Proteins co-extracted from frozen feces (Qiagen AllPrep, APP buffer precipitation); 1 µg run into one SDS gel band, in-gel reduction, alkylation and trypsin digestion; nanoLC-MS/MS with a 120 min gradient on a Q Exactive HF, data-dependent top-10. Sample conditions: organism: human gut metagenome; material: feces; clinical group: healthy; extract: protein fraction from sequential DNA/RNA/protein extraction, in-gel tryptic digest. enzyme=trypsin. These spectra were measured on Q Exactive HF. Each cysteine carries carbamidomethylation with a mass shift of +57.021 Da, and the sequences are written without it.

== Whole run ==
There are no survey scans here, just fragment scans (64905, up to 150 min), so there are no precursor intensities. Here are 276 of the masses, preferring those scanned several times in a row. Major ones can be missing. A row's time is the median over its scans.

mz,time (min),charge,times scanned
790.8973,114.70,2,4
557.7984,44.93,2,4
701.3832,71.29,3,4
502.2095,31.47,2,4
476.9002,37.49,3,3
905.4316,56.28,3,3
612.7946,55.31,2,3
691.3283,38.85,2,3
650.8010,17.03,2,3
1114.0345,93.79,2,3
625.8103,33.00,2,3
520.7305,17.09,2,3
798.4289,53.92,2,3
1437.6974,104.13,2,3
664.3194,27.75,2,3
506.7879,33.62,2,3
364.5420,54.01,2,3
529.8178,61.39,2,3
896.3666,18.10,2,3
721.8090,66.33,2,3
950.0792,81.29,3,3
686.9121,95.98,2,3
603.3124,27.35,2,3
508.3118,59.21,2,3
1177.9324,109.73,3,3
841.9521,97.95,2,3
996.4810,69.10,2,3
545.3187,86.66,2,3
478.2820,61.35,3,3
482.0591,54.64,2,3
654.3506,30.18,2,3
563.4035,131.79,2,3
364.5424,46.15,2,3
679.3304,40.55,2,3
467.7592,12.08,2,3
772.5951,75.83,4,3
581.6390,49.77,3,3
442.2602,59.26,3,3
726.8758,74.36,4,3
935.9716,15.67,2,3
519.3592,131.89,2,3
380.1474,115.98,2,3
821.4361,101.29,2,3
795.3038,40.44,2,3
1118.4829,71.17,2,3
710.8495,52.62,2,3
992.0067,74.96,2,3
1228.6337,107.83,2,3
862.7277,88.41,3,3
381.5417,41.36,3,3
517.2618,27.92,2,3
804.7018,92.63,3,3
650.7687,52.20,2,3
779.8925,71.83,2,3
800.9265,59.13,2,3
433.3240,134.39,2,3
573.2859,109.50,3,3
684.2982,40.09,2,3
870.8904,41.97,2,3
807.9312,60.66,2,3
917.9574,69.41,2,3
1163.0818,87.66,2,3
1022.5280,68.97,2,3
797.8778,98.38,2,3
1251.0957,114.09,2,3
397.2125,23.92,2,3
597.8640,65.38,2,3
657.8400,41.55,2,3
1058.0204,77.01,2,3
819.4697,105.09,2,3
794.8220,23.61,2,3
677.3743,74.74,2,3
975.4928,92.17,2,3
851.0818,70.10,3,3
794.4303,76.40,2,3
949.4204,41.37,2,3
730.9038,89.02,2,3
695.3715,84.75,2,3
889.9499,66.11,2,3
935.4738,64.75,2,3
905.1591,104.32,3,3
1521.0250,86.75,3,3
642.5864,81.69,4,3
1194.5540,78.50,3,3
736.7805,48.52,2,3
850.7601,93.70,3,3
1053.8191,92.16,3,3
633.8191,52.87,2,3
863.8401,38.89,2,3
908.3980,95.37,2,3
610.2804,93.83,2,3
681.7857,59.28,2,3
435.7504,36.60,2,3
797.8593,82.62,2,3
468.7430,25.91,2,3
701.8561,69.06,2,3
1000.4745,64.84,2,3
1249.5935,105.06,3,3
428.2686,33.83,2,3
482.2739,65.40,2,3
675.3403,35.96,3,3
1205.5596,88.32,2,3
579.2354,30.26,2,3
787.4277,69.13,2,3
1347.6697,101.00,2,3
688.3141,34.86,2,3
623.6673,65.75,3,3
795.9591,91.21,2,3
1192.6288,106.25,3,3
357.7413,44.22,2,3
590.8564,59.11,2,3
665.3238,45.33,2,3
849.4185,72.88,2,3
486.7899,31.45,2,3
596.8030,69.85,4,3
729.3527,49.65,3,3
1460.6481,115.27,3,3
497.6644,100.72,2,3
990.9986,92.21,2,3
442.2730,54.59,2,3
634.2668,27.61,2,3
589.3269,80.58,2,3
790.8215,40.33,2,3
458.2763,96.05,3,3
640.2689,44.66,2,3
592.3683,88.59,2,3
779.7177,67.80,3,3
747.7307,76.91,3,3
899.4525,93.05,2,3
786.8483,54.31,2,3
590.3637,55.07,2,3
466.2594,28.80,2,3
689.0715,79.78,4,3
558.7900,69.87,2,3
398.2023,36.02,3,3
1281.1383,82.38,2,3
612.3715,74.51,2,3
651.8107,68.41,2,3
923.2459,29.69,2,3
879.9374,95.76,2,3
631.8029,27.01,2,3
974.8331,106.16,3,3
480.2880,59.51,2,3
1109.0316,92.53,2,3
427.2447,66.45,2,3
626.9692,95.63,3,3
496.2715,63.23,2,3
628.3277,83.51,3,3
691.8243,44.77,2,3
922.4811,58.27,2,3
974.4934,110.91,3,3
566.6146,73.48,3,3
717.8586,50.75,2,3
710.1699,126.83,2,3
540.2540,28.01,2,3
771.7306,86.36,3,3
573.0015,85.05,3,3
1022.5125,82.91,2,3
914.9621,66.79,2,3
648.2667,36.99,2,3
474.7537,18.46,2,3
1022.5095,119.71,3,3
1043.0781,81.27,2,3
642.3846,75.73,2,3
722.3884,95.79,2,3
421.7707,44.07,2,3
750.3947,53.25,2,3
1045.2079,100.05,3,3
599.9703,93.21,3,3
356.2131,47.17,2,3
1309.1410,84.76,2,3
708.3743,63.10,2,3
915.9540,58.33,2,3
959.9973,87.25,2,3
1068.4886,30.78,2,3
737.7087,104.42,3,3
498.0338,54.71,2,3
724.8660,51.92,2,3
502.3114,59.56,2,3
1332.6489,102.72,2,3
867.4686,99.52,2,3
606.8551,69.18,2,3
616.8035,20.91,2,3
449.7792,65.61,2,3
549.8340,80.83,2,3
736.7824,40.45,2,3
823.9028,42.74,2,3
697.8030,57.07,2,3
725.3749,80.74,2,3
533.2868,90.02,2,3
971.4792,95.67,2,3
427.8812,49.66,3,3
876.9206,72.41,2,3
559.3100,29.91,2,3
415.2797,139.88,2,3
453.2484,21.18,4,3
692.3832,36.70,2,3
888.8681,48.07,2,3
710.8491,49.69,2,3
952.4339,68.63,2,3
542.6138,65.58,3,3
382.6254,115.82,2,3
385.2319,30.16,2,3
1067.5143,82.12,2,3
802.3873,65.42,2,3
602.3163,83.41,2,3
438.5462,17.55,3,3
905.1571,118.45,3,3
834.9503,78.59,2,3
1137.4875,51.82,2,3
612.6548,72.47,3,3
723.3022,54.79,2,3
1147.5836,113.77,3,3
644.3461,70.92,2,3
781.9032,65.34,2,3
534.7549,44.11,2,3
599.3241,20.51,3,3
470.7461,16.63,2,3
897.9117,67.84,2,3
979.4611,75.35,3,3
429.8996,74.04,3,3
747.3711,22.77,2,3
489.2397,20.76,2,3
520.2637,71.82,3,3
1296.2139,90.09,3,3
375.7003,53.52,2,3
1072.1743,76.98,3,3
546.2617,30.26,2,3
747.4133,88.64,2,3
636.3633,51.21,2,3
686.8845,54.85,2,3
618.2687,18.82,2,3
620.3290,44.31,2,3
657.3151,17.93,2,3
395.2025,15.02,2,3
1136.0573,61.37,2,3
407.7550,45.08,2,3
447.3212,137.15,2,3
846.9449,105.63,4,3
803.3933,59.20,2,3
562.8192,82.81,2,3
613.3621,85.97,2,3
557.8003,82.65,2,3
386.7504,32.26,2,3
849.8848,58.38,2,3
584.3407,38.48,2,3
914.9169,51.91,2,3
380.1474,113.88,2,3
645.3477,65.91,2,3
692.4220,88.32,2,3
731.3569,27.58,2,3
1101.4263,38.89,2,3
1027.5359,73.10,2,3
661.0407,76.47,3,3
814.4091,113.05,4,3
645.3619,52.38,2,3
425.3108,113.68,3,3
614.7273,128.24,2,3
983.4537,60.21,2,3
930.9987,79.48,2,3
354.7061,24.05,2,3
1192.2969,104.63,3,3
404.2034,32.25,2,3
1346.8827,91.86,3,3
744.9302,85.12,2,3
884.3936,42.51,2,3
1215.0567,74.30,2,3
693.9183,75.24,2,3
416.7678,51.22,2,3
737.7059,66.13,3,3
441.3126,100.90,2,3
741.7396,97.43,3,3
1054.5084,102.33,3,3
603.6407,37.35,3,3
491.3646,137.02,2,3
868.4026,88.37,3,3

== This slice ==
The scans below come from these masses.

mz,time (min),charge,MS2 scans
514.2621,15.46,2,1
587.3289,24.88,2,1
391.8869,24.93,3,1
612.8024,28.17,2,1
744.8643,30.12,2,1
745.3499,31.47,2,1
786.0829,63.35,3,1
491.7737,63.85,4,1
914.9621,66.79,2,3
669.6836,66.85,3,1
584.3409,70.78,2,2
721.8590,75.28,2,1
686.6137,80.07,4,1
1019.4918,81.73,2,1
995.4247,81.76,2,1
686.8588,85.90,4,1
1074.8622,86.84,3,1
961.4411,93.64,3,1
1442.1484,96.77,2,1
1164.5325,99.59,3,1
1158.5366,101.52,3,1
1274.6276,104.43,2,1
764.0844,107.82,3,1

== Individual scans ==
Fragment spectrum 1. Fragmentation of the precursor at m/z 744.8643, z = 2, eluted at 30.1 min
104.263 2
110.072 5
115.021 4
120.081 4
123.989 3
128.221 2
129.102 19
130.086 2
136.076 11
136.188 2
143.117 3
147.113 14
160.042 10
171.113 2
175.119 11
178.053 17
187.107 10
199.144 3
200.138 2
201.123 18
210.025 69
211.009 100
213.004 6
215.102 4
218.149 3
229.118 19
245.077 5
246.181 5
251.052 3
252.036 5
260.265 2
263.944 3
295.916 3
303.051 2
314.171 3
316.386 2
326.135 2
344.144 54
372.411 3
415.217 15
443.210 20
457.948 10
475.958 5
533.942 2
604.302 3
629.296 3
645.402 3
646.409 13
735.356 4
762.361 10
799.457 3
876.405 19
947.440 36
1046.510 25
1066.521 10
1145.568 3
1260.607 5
Annotated peaks: 147.113 [y1] | 246.181 [y2] | 762.361 [y7] | 876.405 [y8] | 947.440 [y9] | 1046.510 [y10] | 1145.568 [y11] | 1260.607 [y12] | 229.118 [b2] | 344.144 [b3] | 443.210 [b4] | 129.102 [y1-H2O] | 130.086 [y1-NH3] | 326.135 [b3-H2O] | 201.123 [a2] | 415.217 [a4] | 314.171 [internal-DVV]
Candidate: VEDVVANGTNEDVK
Match probability: 0.99

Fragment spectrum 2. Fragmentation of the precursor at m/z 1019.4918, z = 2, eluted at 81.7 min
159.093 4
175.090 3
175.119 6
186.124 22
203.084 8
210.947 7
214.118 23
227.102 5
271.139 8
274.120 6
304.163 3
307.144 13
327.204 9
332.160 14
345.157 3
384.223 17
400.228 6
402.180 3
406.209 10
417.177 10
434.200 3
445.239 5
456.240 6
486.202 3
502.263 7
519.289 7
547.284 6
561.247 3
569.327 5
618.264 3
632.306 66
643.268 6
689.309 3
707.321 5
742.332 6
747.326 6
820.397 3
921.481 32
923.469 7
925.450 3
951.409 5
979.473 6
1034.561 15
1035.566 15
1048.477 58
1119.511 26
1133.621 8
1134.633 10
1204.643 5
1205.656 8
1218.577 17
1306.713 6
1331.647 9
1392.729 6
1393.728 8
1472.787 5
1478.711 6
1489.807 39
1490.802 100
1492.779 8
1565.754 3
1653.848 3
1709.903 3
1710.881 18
Annotated peaks: 307.144 [y2] | 406.209 [y3] | 632.306 [y5] | 747.326 [y6] | 951.409 [y8] | 1048.477 [y9] | 1119.511 [y10] | 1218.577 [y11] | 1331.647 [y12] | 1478.711 [y13] | 1565.754 [y14] | 203.084 [b2] | 274.120 [b3] | 345.157 [b4] | 402.180 [b5] | 707.321 [b8] | 820.397 [b9] | 689.309 [b8-H2O] | 175.090 [a2] | 271.139 [internal-AAGA] | 417.177 [internal-PGFD] | 486.202 [internal-PEVC] | 643.268 [internal-PGFDPE]
Candidate: AMAAGASFIVAPGFDPEVCK
Match probability: 0.99
Another precursor seems to contribute: NVLGYPSTAVLPYSQALSR (2+), giving 175.119 [y1] | 214.118 [b2] | 384.223 [b4] | 547.284 [b5] | 1034.561 [y9] | 1133.621 [y10]

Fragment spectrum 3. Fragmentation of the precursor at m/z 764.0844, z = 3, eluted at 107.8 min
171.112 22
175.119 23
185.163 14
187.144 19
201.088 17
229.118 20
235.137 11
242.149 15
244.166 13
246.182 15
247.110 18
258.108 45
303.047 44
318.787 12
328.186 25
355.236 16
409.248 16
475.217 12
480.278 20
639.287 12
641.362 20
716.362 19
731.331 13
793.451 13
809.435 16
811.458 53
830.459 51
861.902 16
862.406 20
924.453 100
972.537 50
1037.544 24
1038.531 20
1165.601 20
Annotated peaks: 246.182 [y2] | 409.248 [y3] | 480.278 [y4] | 809.435 [y7] | 924.453 [y8] | 1037.544 [y9] | 1165.601 [y11] | 171.112 [b2] | 355.236 [b4] | 641.362 [b7] | 811.458 [b9] | 793.451 [b9-H2O] | 201.088 [internal-AE] | 229.118 [internal-LD] | 242.149 [internal-GIA] | 258.108 [internal-AEG]
Candidate: IGIASQALGIAEGALDETVAYVK at M+1
Match probability: 0.98

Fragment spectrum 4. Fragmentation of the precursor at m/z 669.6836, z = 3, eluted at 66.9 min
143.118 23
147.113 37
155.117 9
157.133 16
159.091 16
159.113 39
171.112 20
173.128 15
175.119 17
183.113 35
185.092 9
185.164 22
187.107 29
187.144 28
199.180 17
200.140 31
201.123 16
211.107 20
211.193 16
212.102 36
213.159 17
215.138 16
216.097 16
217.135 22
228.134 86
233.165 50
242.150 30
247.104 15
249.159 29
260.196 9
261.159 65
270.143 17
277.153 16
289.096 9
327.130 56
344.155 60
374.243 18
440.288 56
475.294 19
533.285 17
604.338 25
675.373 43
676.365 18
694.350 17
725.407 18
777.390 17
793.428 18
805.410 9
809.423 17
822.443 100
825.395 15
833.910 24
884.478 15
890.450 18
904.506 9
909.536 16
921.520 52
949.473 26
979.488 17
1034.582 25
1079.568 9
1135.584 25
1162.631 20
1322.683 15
Annotated peaks: 147.113 [y1] | 475.294 [y4] | 604.338 [y5] | 675.373 [y6] | 822.443 [y7] | 921.520 [y8] | 1034.582 [y9] | 1322.683 [y11] | 833.910 [y14^2] | 890.450 [y15^2] | 228.134 [b2] | 805.410 [y7-NH3] | 825.395 [y14-NH3^2] | 211.107 [b2-NH3] | 200.140 [a2]
Candidate: ININTECQLVFAEATRK
Match probability: 0.99

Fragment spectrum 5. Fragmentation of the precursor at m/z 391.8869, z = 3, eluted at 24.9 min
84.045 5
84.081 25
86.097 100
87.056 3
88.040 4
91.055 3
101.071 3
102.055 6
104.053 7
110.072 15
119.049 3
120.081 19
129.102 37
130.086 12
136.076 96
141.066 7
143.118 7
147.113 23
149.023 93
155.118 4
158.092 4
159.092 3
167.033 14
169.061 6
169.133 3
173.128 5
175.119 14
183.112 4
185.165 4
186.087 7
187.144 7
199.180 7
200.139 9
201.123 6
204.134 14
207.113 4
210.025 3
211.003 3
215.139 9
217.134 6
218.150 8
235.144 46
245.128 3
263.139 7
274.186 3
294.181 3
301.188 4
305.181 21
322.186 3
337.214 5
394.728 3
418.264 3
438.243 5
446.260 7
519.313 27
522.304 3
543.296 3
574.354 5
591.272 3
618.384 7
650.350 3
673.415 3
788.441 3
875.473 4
Annotated peaks: 147.113 [y1] | 218.150 [y2] | 446.260 [y4] | 574.354 [y5] | 673.415 [y6] | 337.214 [y6^2] | 788.441 [y7] | 394.728 [y7^2] | 875.473 [y8] | 438.243 [y8^2] | 186.087 [b2] | 129.102 [y1-H2O] | 130.086 [y1-NH3] | 200.139 [y2-H2O] | 201.123 [y2-NH3] | 543.296 [y10-NH3^2] | 169.061 [b2-NH3] | 158.092 [a2] | 84.045 [Imm-E-H2O] | 84.081 [Imm-K-NH3] | 86.097 [Imm-L/I] | 87.056 [Imm-N] | 88.040 [Imm-D] | 102.055 [Imm-E]
Candidate: ANLSDVKVEAK
Match probability: 0.99

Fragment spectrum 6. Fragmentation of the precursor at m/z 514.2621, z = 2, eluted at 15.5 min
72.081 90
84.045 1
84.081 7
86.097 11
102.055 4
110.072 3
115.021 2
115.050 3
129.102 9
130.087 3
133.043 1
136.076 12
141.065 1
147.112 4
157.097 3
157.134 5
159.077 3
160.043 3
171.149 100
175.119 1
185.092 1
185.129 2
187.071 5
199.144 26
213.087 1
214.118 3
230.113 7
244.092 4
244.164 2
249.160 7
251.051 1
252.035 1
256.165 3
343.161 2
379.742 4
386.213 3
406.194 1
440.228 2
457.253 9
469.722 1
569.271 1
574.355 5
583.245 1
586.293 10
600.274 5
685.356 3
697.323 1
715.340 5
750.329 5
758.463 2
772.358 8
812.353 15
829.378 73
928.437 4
Annotated peaks: 230.113 [y2] | 386.213 [y3] | 457.253 [y4] | 586.293 [y5] | 715.340 [y6] | 772.358 [y7] | 829.378 [y8] | 928.437 [y9] | 199.144 [b2] | 256.165 [b3] | 115.050 [y1-H2O] | 213.087 [y2-NH3] | 440.228 [y4-NH3] | 569.271 [y5-NH3] | 697.323 [y6-H2O] | 812.353 [y8-NH3] | 171.149 [a2] | 129.102 [internal-VG-CO] | 157.097 [internal-VG] | 159.077 [internal-GE-CO] | 187.071 [internal-GE] | 214.118 [internal-VGG] | 244.092 [internal-GGE] | 343.161 [internal-VGGE] | 72.081 [Imm-V] | 84.045 [Imm-E-H2O] | 102.055 [Imm-E]
Candidate: VVGGEEARPN
Match probability: 0.99

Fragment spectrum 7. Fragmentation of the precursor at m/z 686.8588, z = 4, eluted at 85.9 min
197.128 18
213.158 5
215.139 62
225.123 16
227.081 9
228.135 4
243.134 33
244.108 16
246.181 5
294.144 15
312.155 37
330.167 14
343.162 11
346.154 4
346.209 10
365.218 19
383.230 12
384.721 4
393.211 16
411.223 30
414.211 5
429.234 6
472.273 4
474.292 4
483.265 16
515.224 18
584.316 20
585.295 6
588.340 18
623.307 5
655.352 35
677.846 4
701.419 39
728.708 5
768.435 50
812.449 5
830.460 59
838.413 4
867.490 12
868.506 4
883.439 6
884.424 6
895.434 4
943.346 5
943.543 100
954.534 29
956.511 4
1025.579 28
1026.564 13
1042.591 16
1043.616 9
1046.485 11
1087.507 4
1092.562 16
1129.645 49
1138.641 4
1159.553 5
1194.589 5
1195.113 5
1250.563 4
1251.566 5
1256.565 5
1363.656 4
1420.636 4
Annotated peaks: 346.209 [y3] | 483.265 [y4] | 584.316 [y5] | 655.352 [y6] | 768.435 [y7] | 384.721 [y7^2] | 867.490 [y8] | 954.534 [y9] | 1025.579 [y10] | 1138.641 [y11] | 1092.562 [y21^2] | 728.708 [y21^3] | 414.211 [b4] | 1026.564 [y20-NH3^2] | 1256.565 [b12-NH3] | 228.135 [internal-GAV]
Candidate: AVWGFN[Deamidated]GTERPGAVYLASVLATHAQK
Match probability: 0.40

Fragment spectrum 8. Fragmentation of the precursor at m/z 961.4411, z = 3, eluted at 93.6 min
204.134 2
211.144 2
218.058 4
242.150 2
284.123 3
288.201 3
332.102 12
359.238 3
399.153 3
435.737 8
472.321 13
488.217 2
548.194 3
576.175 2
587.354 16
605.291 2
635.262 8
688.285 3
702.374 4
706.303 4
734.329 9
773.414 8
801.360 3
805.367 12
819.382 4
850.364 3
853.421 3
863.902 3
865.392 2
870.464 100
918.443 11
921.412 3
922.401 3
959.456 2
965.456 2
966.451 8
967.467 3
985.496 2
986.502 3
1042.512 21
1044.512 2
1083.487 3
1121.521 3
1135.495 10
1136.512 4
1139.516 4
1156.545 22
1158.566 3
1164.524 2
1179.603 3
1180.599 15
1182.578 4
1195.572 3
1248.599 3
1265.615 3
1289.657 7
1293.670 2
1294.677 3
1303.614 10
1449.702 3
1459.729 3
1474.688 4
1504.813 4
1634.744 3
Annotated peaks: 288.201 [y2] | 359.238 [y3] | 472.321 [y4] | 587.354 [y5] | 702.374 [y6] | 773.414 [y7] | 870.464 [y8] | 435.737 [y8^2] | 985.496 [y9] | 1042.512 [y10] | 1156.545 [y11] | 1303.614 [y12] | 1474.688 [y14] | 1634.744 [y15] | 1139.516 [y21^2] | 605.291 [b6] | 734.329 [b7] | 805.367 [b8] | 918.443 [b9] | 1135.495 [b11] | 1248.599 [b12] | 967.467 [y9-H2O] | 865.392 [y16-H2O^2] | 218.058 [internal-CG] | 284.123 [internal-DPA] | 332.102 [internal-CGN] | 635.262 [internal-PSSYAE] | 986.502 [y9 isotope]
Candidate: VPSSYAEALCGLCGNFNGDPADDLALR
Match probability: 0.99

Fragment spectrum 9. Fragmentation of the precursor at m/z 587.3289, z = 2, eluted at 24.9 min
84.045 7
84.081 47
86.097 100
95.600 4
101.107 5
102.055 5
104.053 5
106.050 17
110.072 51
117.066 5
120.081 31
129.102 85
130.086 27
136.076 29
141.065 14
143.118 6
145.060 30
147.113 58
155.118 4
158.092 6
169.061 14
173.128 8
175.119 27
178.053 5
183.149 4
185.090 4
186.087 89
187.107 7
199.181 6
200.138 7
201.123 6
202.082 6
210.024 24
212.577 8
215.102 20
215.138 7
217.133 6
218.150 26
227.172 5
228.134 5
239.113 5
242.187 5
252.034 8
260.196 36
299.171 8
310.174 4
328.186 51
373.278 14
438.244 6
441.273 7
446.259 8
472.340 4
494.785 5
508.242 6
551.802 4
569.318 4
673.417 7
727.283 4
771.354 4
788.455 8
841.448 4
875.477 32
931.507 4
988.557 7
The same neutral mass as scan 5, at another charge and at about the same time. The peaks in common include that scan's b2, y1, y2, y4, y6, y7, y8 and y8^2.
Annotated peaks: 147.113 [y1] | 218.150 [y2] | 446.259 [y4] | 673.417 [y6] | 788.455 [y7] | 875.477 [y8] | 438.244 [y8^2] | 988.557 [y9] | 494.785 [y9^2] | 551.802 [y10^2] | 186.087 [b2] | 299.171 [b3] | 129.102 [y1-H2O] | 130.086 [y1-NH3] | 200.138 [y2-H2O] | 201.123 [y2-NH3] | 169.061 [b2-NH3] | 158.092 [a2] | 84.045 [Imm-E-H2O] | 84.081 [Imm-K-NH3] | 86.097 [Imm-L/I] | 101.107 [Imm-K] | 102.055 [Imm-E]
Candidate: ANLSDVKVEAK
Match probability: 0.99

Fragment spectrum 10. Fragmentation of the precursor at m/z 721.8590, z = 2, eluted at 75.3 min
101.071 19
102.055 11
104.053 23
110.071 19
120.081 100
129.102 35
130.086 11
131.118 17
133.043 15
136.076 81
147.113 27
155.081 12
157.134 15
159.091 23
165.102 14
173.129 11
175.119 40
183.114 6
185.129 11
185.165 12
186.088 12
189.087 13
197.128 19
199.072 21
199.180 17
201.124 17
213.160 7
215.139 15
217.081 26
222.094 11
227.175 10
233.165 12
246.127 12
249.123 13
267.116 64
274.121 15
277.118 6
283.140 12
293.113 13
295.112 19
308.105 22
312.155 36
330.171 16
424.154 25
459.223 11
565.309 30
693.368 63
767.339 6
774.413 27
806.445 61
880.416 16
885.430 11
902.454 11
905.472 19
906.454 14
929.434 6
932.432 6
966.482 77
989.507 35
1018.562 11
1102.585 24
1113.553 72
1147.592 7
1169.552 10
Annotated peaks: 175.119 [y1] | 565.309 [y4] | 693.368 [y5] | 806.445 [y6] | 966.482 [y7] | 1113.553 [y8] | 217.081 [b2] | 199.072 [b2-H2O] | 312.155 [b3-H2O] | 459.223 [b4-H2O] | 102.055 [a1] | 189.087 [a2] | 173.129 [internal-SI-CO] | 183.114 [internal-SI-H2O] | 201.124 [internal-SI] | 246.127 [internal-CI-CO] | 274.121 [internal-CI] | 308.105 [internal-FC] | 101.071 [Imm-Q] | 120.081 [Imm-F] | 133.043 [Imm-C(cam)] | 136.076 [Imm-Y]
Candidate: ESIFCIQYNIR
Match probability: 0.99

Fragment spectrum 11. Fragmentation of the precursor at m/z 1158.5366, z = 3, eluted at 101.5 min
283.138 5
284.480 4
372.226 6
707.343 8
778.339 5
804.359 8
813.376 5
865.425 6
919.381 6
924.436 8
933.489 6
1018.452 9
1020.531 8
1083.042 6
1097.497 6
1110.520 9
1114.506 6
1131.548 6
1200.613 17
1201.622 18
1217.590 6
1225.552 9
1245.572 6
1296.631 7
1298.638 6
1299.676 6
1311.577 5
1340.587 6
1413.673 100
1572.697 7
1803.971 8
Annotated peaks: 804.359 [y6] | 919.381 [y7] | 1018.452 [y8] | 1131.548 [y9] | 1245.572 [y10] | 1413.673 [y12] | 707.343 [y12^2] | 865.425 [b7] | 1097.497 [b9] | 1225.552 [b11] | 1340.587 [b12] | 1114.506 [y9-NH3] | 1298.638 [y11-H2O] | 1572.697 [b14-H2O] | 283.138 [internal-PAN]
Candidate: AILWHDETMGADYSVEEIPANLVDEANEWR
Match probability: 0.90

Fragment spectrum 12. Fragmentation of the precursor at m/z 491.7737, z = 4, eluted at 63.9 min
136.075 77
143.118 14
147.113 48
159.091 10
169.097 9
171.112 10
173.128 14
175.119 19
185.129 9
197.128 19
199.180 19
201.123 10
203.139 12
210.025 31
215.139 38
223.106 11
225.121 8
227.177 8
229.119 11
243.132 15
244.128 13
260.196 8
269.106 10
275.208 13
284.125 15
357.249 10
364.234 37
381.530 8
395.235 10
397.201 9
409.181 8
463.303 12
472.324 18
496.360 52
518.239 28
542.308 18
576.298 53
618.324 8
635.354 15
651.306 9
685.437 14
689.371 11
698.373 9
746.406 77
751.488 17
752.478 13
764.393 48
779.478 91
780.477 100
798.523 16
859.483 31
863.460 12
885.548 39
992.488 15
Annotated peaks: 147.113 [y1] | 275.208 [y2] | 576.298 [y5] | 746.406 [y7] | 859.483 [y8] | 227.177 [b2] | 364.234 [b3] | 463.303 [b4] | 635.354 [b6] | 764.393 [b7] | 863.460 [b8] | 542.308 [y10-H2O^2] | 199.180 [a2] | 409.181 [internal-HVGD]
Candidate: IIHVGDEVEILGLGEDKK
Match probability: 0.99

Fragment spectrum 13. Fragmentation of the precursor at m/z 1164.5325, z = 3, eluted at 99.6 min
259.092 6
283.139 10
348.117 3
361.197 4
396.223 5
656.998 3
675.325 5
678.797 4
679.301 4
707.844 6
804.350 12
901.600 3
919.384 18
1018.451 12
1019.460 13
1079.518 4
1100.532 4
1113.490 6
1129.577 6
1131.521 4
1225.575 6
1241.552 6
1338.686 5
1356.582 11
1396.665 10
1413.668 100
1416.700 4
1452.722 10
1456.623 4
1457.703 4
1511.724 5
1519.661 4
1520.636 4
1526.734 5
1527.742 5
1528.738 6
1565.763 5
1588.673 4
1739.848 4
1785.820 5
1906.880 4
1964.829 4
Annotated peaks: 361.197 [y2] | 675.325 [y5] | 804.350 [y6] | 919.384 [y7] | 1018.451 [y8] | 1131.521 [y9] | 1413.668 [y12] | 1526.734 [y13] | 1113.490 [b9] | 1241.552 [b11] | 1356.582 [b12] | 678.797 [b12^2] | 1519.661 [b13] | 1396.665 [y12-NH3] | 1588.673 [b14-H2O] | 259.092 [internal-EE] | 283.139 [internal-PAN] | 396.223 [internal-IPAN] | 679.301 [b12^2 isotope] | 1019.460 [y8 isotope] | 1527.742 [y13 isotope] | 1528.738 [y13 2nd isotope]
Candidate: AILWHDETM[Oxidation]GADYSVEEIPANLVDEANEWR at M+2
Match probability: 0.85

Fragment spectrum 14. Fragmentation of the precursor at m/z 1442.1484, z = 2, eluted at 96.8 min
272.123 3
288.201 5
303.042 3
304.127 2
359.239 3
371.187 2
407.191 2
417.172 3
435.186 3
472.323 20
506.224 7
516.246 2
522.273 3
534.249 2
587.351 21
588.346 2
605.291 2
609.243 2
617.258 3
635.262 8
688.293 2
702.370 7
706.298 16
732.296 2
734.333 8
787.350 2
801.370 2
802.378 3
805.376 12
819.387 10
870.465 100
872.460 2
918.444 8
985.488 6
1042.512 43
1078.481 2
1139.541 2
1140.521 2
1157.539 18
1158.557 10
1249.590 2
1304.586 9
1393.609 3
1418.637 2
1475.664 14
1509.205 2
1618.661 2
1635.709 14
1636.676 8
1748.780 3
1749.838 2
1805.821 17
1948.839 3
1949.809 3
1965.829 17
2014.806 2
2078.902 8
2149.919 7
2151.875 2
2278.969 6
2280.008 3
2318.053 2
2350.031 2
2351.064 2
Against scan 8, the neutral mass is about 0.98 Da heavier. The peaks in common include that scan's y2, y3, y4, y5, y6, y8, y9 and y10. Moved by the same mass: scan 8's y11 to 1157.539, y12 to 1304.586, y14 to 1475.664, y15 to 1635.709.
Annotated peaks: 288.201 [y2] | 359.239 [y3] | 472.323 [y4] | 587.351 [y5] | 702.370 [y6] | 870.465 [y8] | 985.488 [y9] | 1042.512 [y10] | 1157.539 [y11] | 1304.586 [y12] | 1418.637 [y13] | 1475.664 [y14] | 1635.709 [y15] | 1748.780 [y16] | 1805.821 [y17] | 1965.829 [y18] | 2078.902 [y19] | 2149.919 [y20] | 2278.969 [y21] | 2350.031 [y22] | 371.187 [b4] | 534.249 [b5] | 605.291 [b6] | 734.333 [b7] | 805.376 [b8] | 918.444 [b9] | 1078.481 [b10] | 1139.541 [y11-H2O] | 1140.521 [y11-NH3] | 1618.661 [y15-NH3] | 1948.839 [y18-NH3] | 516.246 [b5-H2O] | 787.350 [b8-H2O] | 272.123 [internal-PSS] | 435.186 [internal-PSSY] | 506.224 [internal-PSSYA] | 635.262 [internal-PSSYAE]
Candidate: VPSSYAEALCGLCGNFN[Deamidated]GDPADDLALR
Match probability: 0.99

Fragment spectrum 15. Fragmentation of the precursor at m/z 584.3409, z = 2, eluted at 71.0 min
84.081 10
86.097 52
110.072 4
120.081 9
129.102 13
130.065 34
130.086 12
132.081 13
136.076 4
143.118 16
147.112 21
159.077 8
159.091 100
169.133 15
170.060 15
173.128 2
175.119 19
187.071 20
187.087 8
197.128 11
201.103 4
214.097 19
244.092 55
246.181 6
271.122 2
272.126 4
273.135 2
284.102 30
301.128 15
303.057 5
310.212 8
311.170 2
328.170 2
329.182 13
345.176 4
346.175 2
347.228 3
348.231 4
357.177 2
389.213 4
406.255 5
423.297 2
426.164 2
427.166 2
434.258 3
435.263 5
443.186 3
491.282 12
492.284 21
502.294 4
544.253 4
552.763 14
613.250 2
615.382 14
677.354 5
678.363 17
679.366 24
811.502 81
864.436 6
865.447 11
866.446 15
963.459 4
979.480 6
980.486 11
Annotated peaks: 175.119 [y1] | 389.213 [y3] | 502.294 [y4] | 615.382 [y5] | 811.502 [y7] | 406.255 [y7^2] | 187.071 [b2] | 244.092 [b3] | 357.177 [b4] | 159.077 [a2] | 329.182 [a4] | 310.212 [internal-IPV] | 423.297 [internal-IPVI] | 86.097 [Imm-L/I]
Candidate: DAGIPVIIVDR
Match probability: 0.99

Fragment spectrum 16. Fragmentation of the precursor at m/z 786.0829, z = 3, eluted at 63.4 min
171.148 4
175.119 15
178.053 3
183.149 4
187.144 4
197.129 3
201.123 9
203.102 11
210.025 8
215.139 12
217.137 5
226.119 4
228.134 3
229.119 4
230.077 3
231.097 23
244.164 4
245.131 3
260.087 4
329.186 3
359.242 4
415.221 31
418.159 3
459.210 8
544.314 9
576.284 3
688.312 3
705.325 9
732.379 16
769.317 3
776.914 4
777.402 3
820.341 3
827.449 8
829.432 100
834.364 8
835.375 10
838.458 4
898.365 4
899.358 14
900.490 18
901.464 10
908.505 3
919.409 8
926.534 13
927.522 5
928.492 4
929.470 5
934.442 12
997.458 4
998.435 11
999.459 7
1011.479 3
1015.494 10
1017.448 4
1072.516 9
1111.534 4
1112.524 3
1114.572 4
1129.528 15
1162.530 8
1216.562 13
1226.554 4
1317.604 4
Annotated peaks: 175.119 [y1] | 359.242 [y3] | 544.314 [y5] | 732.379 [y7] | 829.432 [y8] | 415.221 [y8^2] | 1015.494 [y10] | 1072.516 [y11] | 1129.528 [y12] | 1216.562 [y13] | 1317.604 [y14] | 329.186 [b3] | 827.449 [b8] | 926.534 [b9] | 1111.534 [y12-H2O] | 1112.524 [y12-NH3] | 908.505 [b9-H2O] | 187.144 [internal-TI-CO] | 197.129 [internal-TI-H2O] | 215.139 [internal-TI] | 226.119 [internal-APG] | 228.134 [internal-IN] | 230.077 [internal-GGD]
Candidate: AKEINTIGVLTSGGDAPGMNAAIR
Match probability: 0.99

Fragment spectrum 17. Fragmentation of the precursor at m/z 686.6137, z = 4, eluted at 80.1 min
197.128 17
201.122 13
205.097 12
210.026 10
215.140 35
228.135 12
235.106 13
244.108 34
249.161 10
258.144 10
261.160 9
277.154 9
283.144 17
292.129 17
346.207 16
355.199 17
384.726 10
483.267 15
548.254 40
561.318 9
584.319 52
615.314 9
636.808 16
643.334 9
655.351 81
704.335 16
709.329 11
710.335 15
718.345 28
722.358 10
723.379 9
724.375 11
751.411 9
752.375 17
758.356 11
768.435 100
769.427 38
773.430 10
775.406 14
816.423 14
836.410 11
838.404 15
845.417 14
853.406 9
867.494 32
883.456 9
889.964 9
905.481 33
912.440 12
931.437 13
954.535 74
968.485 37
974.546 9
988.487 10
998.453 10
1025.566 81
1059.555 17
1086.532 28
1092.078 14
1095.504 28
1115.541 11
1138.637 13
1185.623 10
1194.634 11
Annotated peaks: 346.207 [y3] | 483.267 [y4] | 584.319 [y5] | 655.351 [y6] | 768.435 [y7] | 384.726 [y7^2] | 867.494 [y8] | 954.535 [y9] | 1025.566 [y10] | 1092.078 [y21^2] | 636.808 [b12^2] | 258.144 [y2-NH3] | 751.411 [y7-NH3] | 561.318 [y11-NH3^2] | 1185.623 [y23-NH3^2] | 205.097 [internal-GF] | 228.135 [internal-GAV] | 244.108 [internal-WG] | 249.161 [internal-YL-CO] | 277.154 [internal-YL]
Candidate: AVWGFNGTERPGAVYLASVLATHAQK
Match probability: 0.90

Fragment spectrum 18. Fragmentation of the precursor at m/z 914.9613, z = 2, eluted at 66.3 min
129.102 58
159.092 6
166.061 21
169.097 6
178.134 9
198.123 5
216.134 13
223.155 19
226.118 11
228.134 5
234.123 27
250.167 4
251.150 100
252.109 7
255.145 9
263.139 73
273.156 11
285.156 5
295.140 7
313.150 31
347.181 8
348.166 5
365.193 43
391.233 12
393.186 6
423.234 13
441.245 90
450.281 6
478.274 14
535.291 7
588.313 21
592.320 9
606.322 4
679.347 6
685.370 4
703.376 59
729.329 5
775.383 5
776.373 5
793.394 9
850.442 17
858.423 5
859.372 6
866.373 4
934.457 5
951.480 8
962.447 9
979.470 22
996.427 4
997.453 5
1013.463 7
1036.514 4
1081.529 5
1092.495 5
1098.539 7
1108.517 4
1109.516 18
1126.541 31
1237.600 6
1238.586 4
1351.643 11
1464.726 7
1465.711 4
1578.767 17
Annotated peaks: 263.139 [y2] | 391.233 [y3] | 535.291 [y5] | 606.322 [y6] | 703.376 [y7] | 850.442 [y8] | 1036.514 [y9] | 1237.600 [y11] | 1464.726 [y13] | 1578.767 [y14] | 858.423 [y15^2] | 251.150 [b2] | 365.193 [b3] | 478.274 [b4] | 592.320 [b5] | 679.347 [b6] | 793.394 [b7] | 979.470 [b8] | 1126.541 [b9] | 1351.643 [b12] | 588.313 [y6-H2O] | 685.370 [y7-H2O] | 347.181 [b3-H2O] | 348.166 [b3-NH3] | 775.383 [b7-H2O] | 776.373 [b7-NH3] | 962.447 [b8-NH3] | 1108.517 [b9-H2O] | 1109.516 [b9-NH3] | 223.155 [a2] | 450.281 [a4] | 951.480 [a8] | 1098.539 [a9] | 169.097 [internal-PA] | 198.123 [internal-SK-H2O] | 216.134 [internal-SK] | 226.118 [internal-PAG] | 228.134 [internal-NL] | 252.109 [internal-HN] | 255.145 [internal-GSK-H2O] | 273.156 [internal-GSK] | 313.150 [internal-PAGS] | 441.245 [internal-PAGSK] | 159.092 [Imm-W]
Candidate: LHNLNSNWFPAGSKPF
Match probability: 0.99

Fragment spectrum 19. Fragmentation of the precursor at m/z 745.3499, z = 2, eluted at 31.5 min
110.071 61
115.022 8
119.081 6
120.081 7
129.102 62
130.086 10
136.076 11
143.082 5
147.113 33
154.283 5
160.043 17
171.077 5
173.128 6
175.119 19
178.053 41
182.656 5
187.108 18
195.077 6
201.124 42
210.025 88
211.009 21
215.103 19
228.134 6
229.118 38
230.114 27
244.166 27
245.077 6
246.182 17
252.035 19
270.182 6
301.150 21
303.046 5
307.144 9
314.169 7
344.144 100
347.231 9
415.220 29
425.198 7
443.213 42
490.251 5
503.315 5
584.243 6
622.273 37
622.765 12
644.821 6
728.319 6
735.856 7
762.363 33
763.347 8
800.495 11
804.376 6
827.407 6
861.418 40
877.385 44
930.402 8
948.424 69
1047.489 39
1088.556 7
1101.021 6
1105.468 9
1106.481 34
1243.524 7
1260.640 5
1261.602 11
Against scan 1, the neutral mass is about 0.97 Da heavier. Recurring here: scan 1's b2, b3, b4, y1, y2 and y7. Moved by the same mass: that scan's y8 to 877.385, y9 to 948.424, y10 to 1047.489, y12 to 1261.602.
Annotated peaks: 147.113 [y1] | 246.182 [y2] | 490.251 [y4] | 762.363 [y7] | 877.385 [y8] | 948.424 [y9] | 1047.489 [y10] | 1261.602 [y12] | 229.118 [b2] | 344.144 [b3] | 443.213 [b4] | 129.102 [y1-H2O] | 130.086 [y1-NH3] | 930.402 [y9-H2O] | 425.198 [b4-H2O] | 201.124 [a2] | 415.220 [a4] | 270.182 [internal-VVA] | 314.169 [internal-DVV]
Candidate: VEDVVAN[Deamidated]GTNEDVK
Match probability: 0.95

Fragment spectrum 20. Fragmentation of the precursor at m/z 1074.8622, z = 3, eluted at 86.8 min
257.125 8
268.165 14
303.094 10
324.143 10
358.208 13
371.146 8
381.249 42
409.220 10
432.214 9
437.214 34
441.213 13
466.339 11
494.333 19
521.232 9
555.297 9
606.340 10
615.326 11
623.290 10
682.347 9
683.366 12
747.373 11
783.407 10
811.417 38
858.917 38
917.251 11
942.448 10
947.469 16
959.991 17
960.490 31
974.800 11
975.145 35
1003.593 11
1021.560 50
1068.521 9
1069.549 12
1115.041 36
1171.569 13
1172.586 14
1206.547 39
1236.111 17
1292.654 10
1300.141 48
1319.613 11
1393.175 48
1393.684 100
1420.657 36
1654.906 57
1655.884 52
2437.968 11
Annotated peaks: 747.373 [y6] | 858.917 [y14^2] | 1115.041 [y19^2] | 1171.569 [y20^2] | 1300.141 [y22^2] | 1393.175 [y23^2] | 974.800 [y24^3] | 437.214 [b4] | 623.290 [b5] | 358.208 [y3-NH3] | 409.220 [a4] | 1068.521 [p-H2O^3] | 1393.684 [y23^2 isotope]
Candidate: DLAHWEQIGNILDRPSQLCVENEEISR at M+1
Match probability: 0.60

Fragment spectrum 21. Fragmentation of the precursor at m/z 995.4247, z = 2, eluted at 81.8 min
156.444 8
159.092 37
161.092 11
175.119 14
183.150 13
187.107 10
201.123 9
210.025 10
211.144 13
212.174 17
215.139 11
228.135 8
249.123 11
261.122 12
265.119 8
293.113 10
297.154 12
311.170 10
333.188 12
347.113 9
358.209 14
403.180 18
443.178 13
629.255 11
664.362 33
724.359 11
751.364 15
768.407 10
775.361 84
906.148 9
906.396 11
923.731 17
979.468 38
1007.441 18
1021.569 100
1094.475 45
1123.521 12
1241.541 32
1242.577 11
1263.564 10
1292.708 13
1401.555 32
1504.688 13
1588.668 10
Annotated peaks: 333.188 [y2] | 775.361 [y6] | 906.396 [y7] | 1007.441 [y8] | 1094.475 [y9] | 1241.541 [y10] | 403.180 [b4] | 161.092 [a2] | 443.178 [internal-PSEE] | 629.255 [internal-PSEEW] | 159.092 [Imm-W]
Candidate: TSVDWCFSTMPSEEWK
Match probability: 0.99

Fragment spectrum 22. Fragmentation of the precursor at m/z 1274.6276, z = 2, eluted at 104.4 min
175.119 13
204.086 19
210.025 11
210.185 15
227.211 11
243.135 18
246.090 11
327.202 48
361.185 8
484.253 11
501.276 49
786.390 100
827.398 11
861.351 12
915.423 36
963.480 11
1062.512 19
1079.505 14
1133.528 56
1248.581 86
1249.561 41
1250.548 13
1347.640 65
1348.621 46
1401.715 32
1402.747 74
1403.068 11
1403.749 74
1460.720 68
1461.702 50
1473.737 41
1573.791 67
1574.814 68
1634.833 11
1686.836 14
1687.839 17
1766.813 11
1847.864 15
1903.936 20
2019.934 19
Annotated peaks: 175.119 [y1] | 501.276 [y4] | 786.390 [y7] | 915.423 [y8] | 1062.512 [y9] | 1133.528 [y10] | 1248.581 [y11] | 1347.640 [y12] | 1460.720 [y13] | 1573.791 [y14] | 1903.936 [y17] | 327.202 [b3] | 861.351 [b8] | 484.253 [y4-NH3] | 246.090 [internal-NM]
Candidate: VLNMADGCILLVDAFEGPMPQTR at M+1
Match probability: 0.99

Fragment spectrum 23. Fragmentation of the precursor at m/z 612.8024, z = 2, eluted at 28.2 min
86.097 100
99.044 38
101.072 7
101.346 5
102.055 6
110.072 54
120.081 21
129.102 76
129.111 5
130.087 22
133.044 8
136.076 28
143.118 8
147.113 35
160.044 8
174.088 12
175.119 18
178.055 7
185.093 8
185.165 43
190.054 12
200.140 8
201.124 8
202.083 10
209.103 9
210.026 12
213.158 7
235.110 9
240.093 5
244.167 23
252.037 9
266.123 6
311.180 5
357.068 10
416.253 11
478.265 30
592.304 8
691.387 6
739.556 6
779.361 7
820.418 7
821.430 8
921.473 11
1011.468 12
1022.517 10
Annotated peaks: 147.113 [y1] | 478.265 [y4] | 592.304 [y5] | 691.387 [y6] | 820.418 [y7] | 921.473 [y8] | 1022.517 [y9] | 202.083 [b2] | 129.102 [y1-H2O] | 130.087 [y1-NH3] | 174.088 [a2] | 102.055 [Imm-E] | 120.081 [Imm-F]
Candidate: NSTTEVNPSFK at M+1
Match probability: 0.99

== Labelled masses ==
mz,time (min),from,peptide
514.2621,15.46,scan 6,VVGGEEARPN
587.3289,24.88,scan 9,ANLSDVKVEAK
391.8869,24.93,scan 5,ANLSDVKVEAK
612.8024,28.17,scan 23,NSTTEVNPSFK at M+1
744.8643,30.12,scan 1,VEDVVANGTNEDVK
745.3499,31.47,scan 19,VEDVVAN[Deamidated]GTNEDVK
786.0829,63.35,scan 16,AKEINTIGVLTSGGDAPGMNAAIR
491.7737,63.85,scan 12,IIHVGDEVEILGLGEDKK
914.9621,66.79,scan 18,LHNLNSNWFPAGSKPF
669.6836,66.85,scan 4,ININTECQLVFAEATRK
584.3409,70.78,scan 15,DAGIPVIIVDR
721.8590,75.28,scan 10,ESIFCIQYNIR
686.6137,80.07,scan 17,AVWGFNGTERPGAVYLASVLATHAQK
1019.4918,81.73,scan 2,AMAAGASFIVAPGFDPEVCK
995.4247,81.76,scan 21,TSVDWCFSTMPSEEWK
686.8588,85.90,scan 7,AVWGFN[Deamidated]GTERPGAVYLASVLATHAQK (only a guess)
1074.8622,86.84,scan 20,DLAHWEQIGNILDRPSQLCVENEEISR at M+1 (uncertain)
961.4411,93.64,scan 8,VPSSYAEALCGLCGNFNGDPADDLALR
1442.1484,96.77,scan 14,VPSSYAEALCGLCGNFN[Deamidated]GDPADDLALR
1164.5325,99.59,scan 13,AILWHDETM[Oxidation]GADYSVEEIPANLVDEANEWR at M+2
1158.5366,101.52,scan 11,AILWHDETMGADYSVEEIPANLVDEANEWR
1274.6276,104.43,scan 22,VLNMADGCILLVDAFEGPMPQTR at M+1
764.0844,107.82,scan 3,IGIASQALGIAEGALDETVAYVK at M+1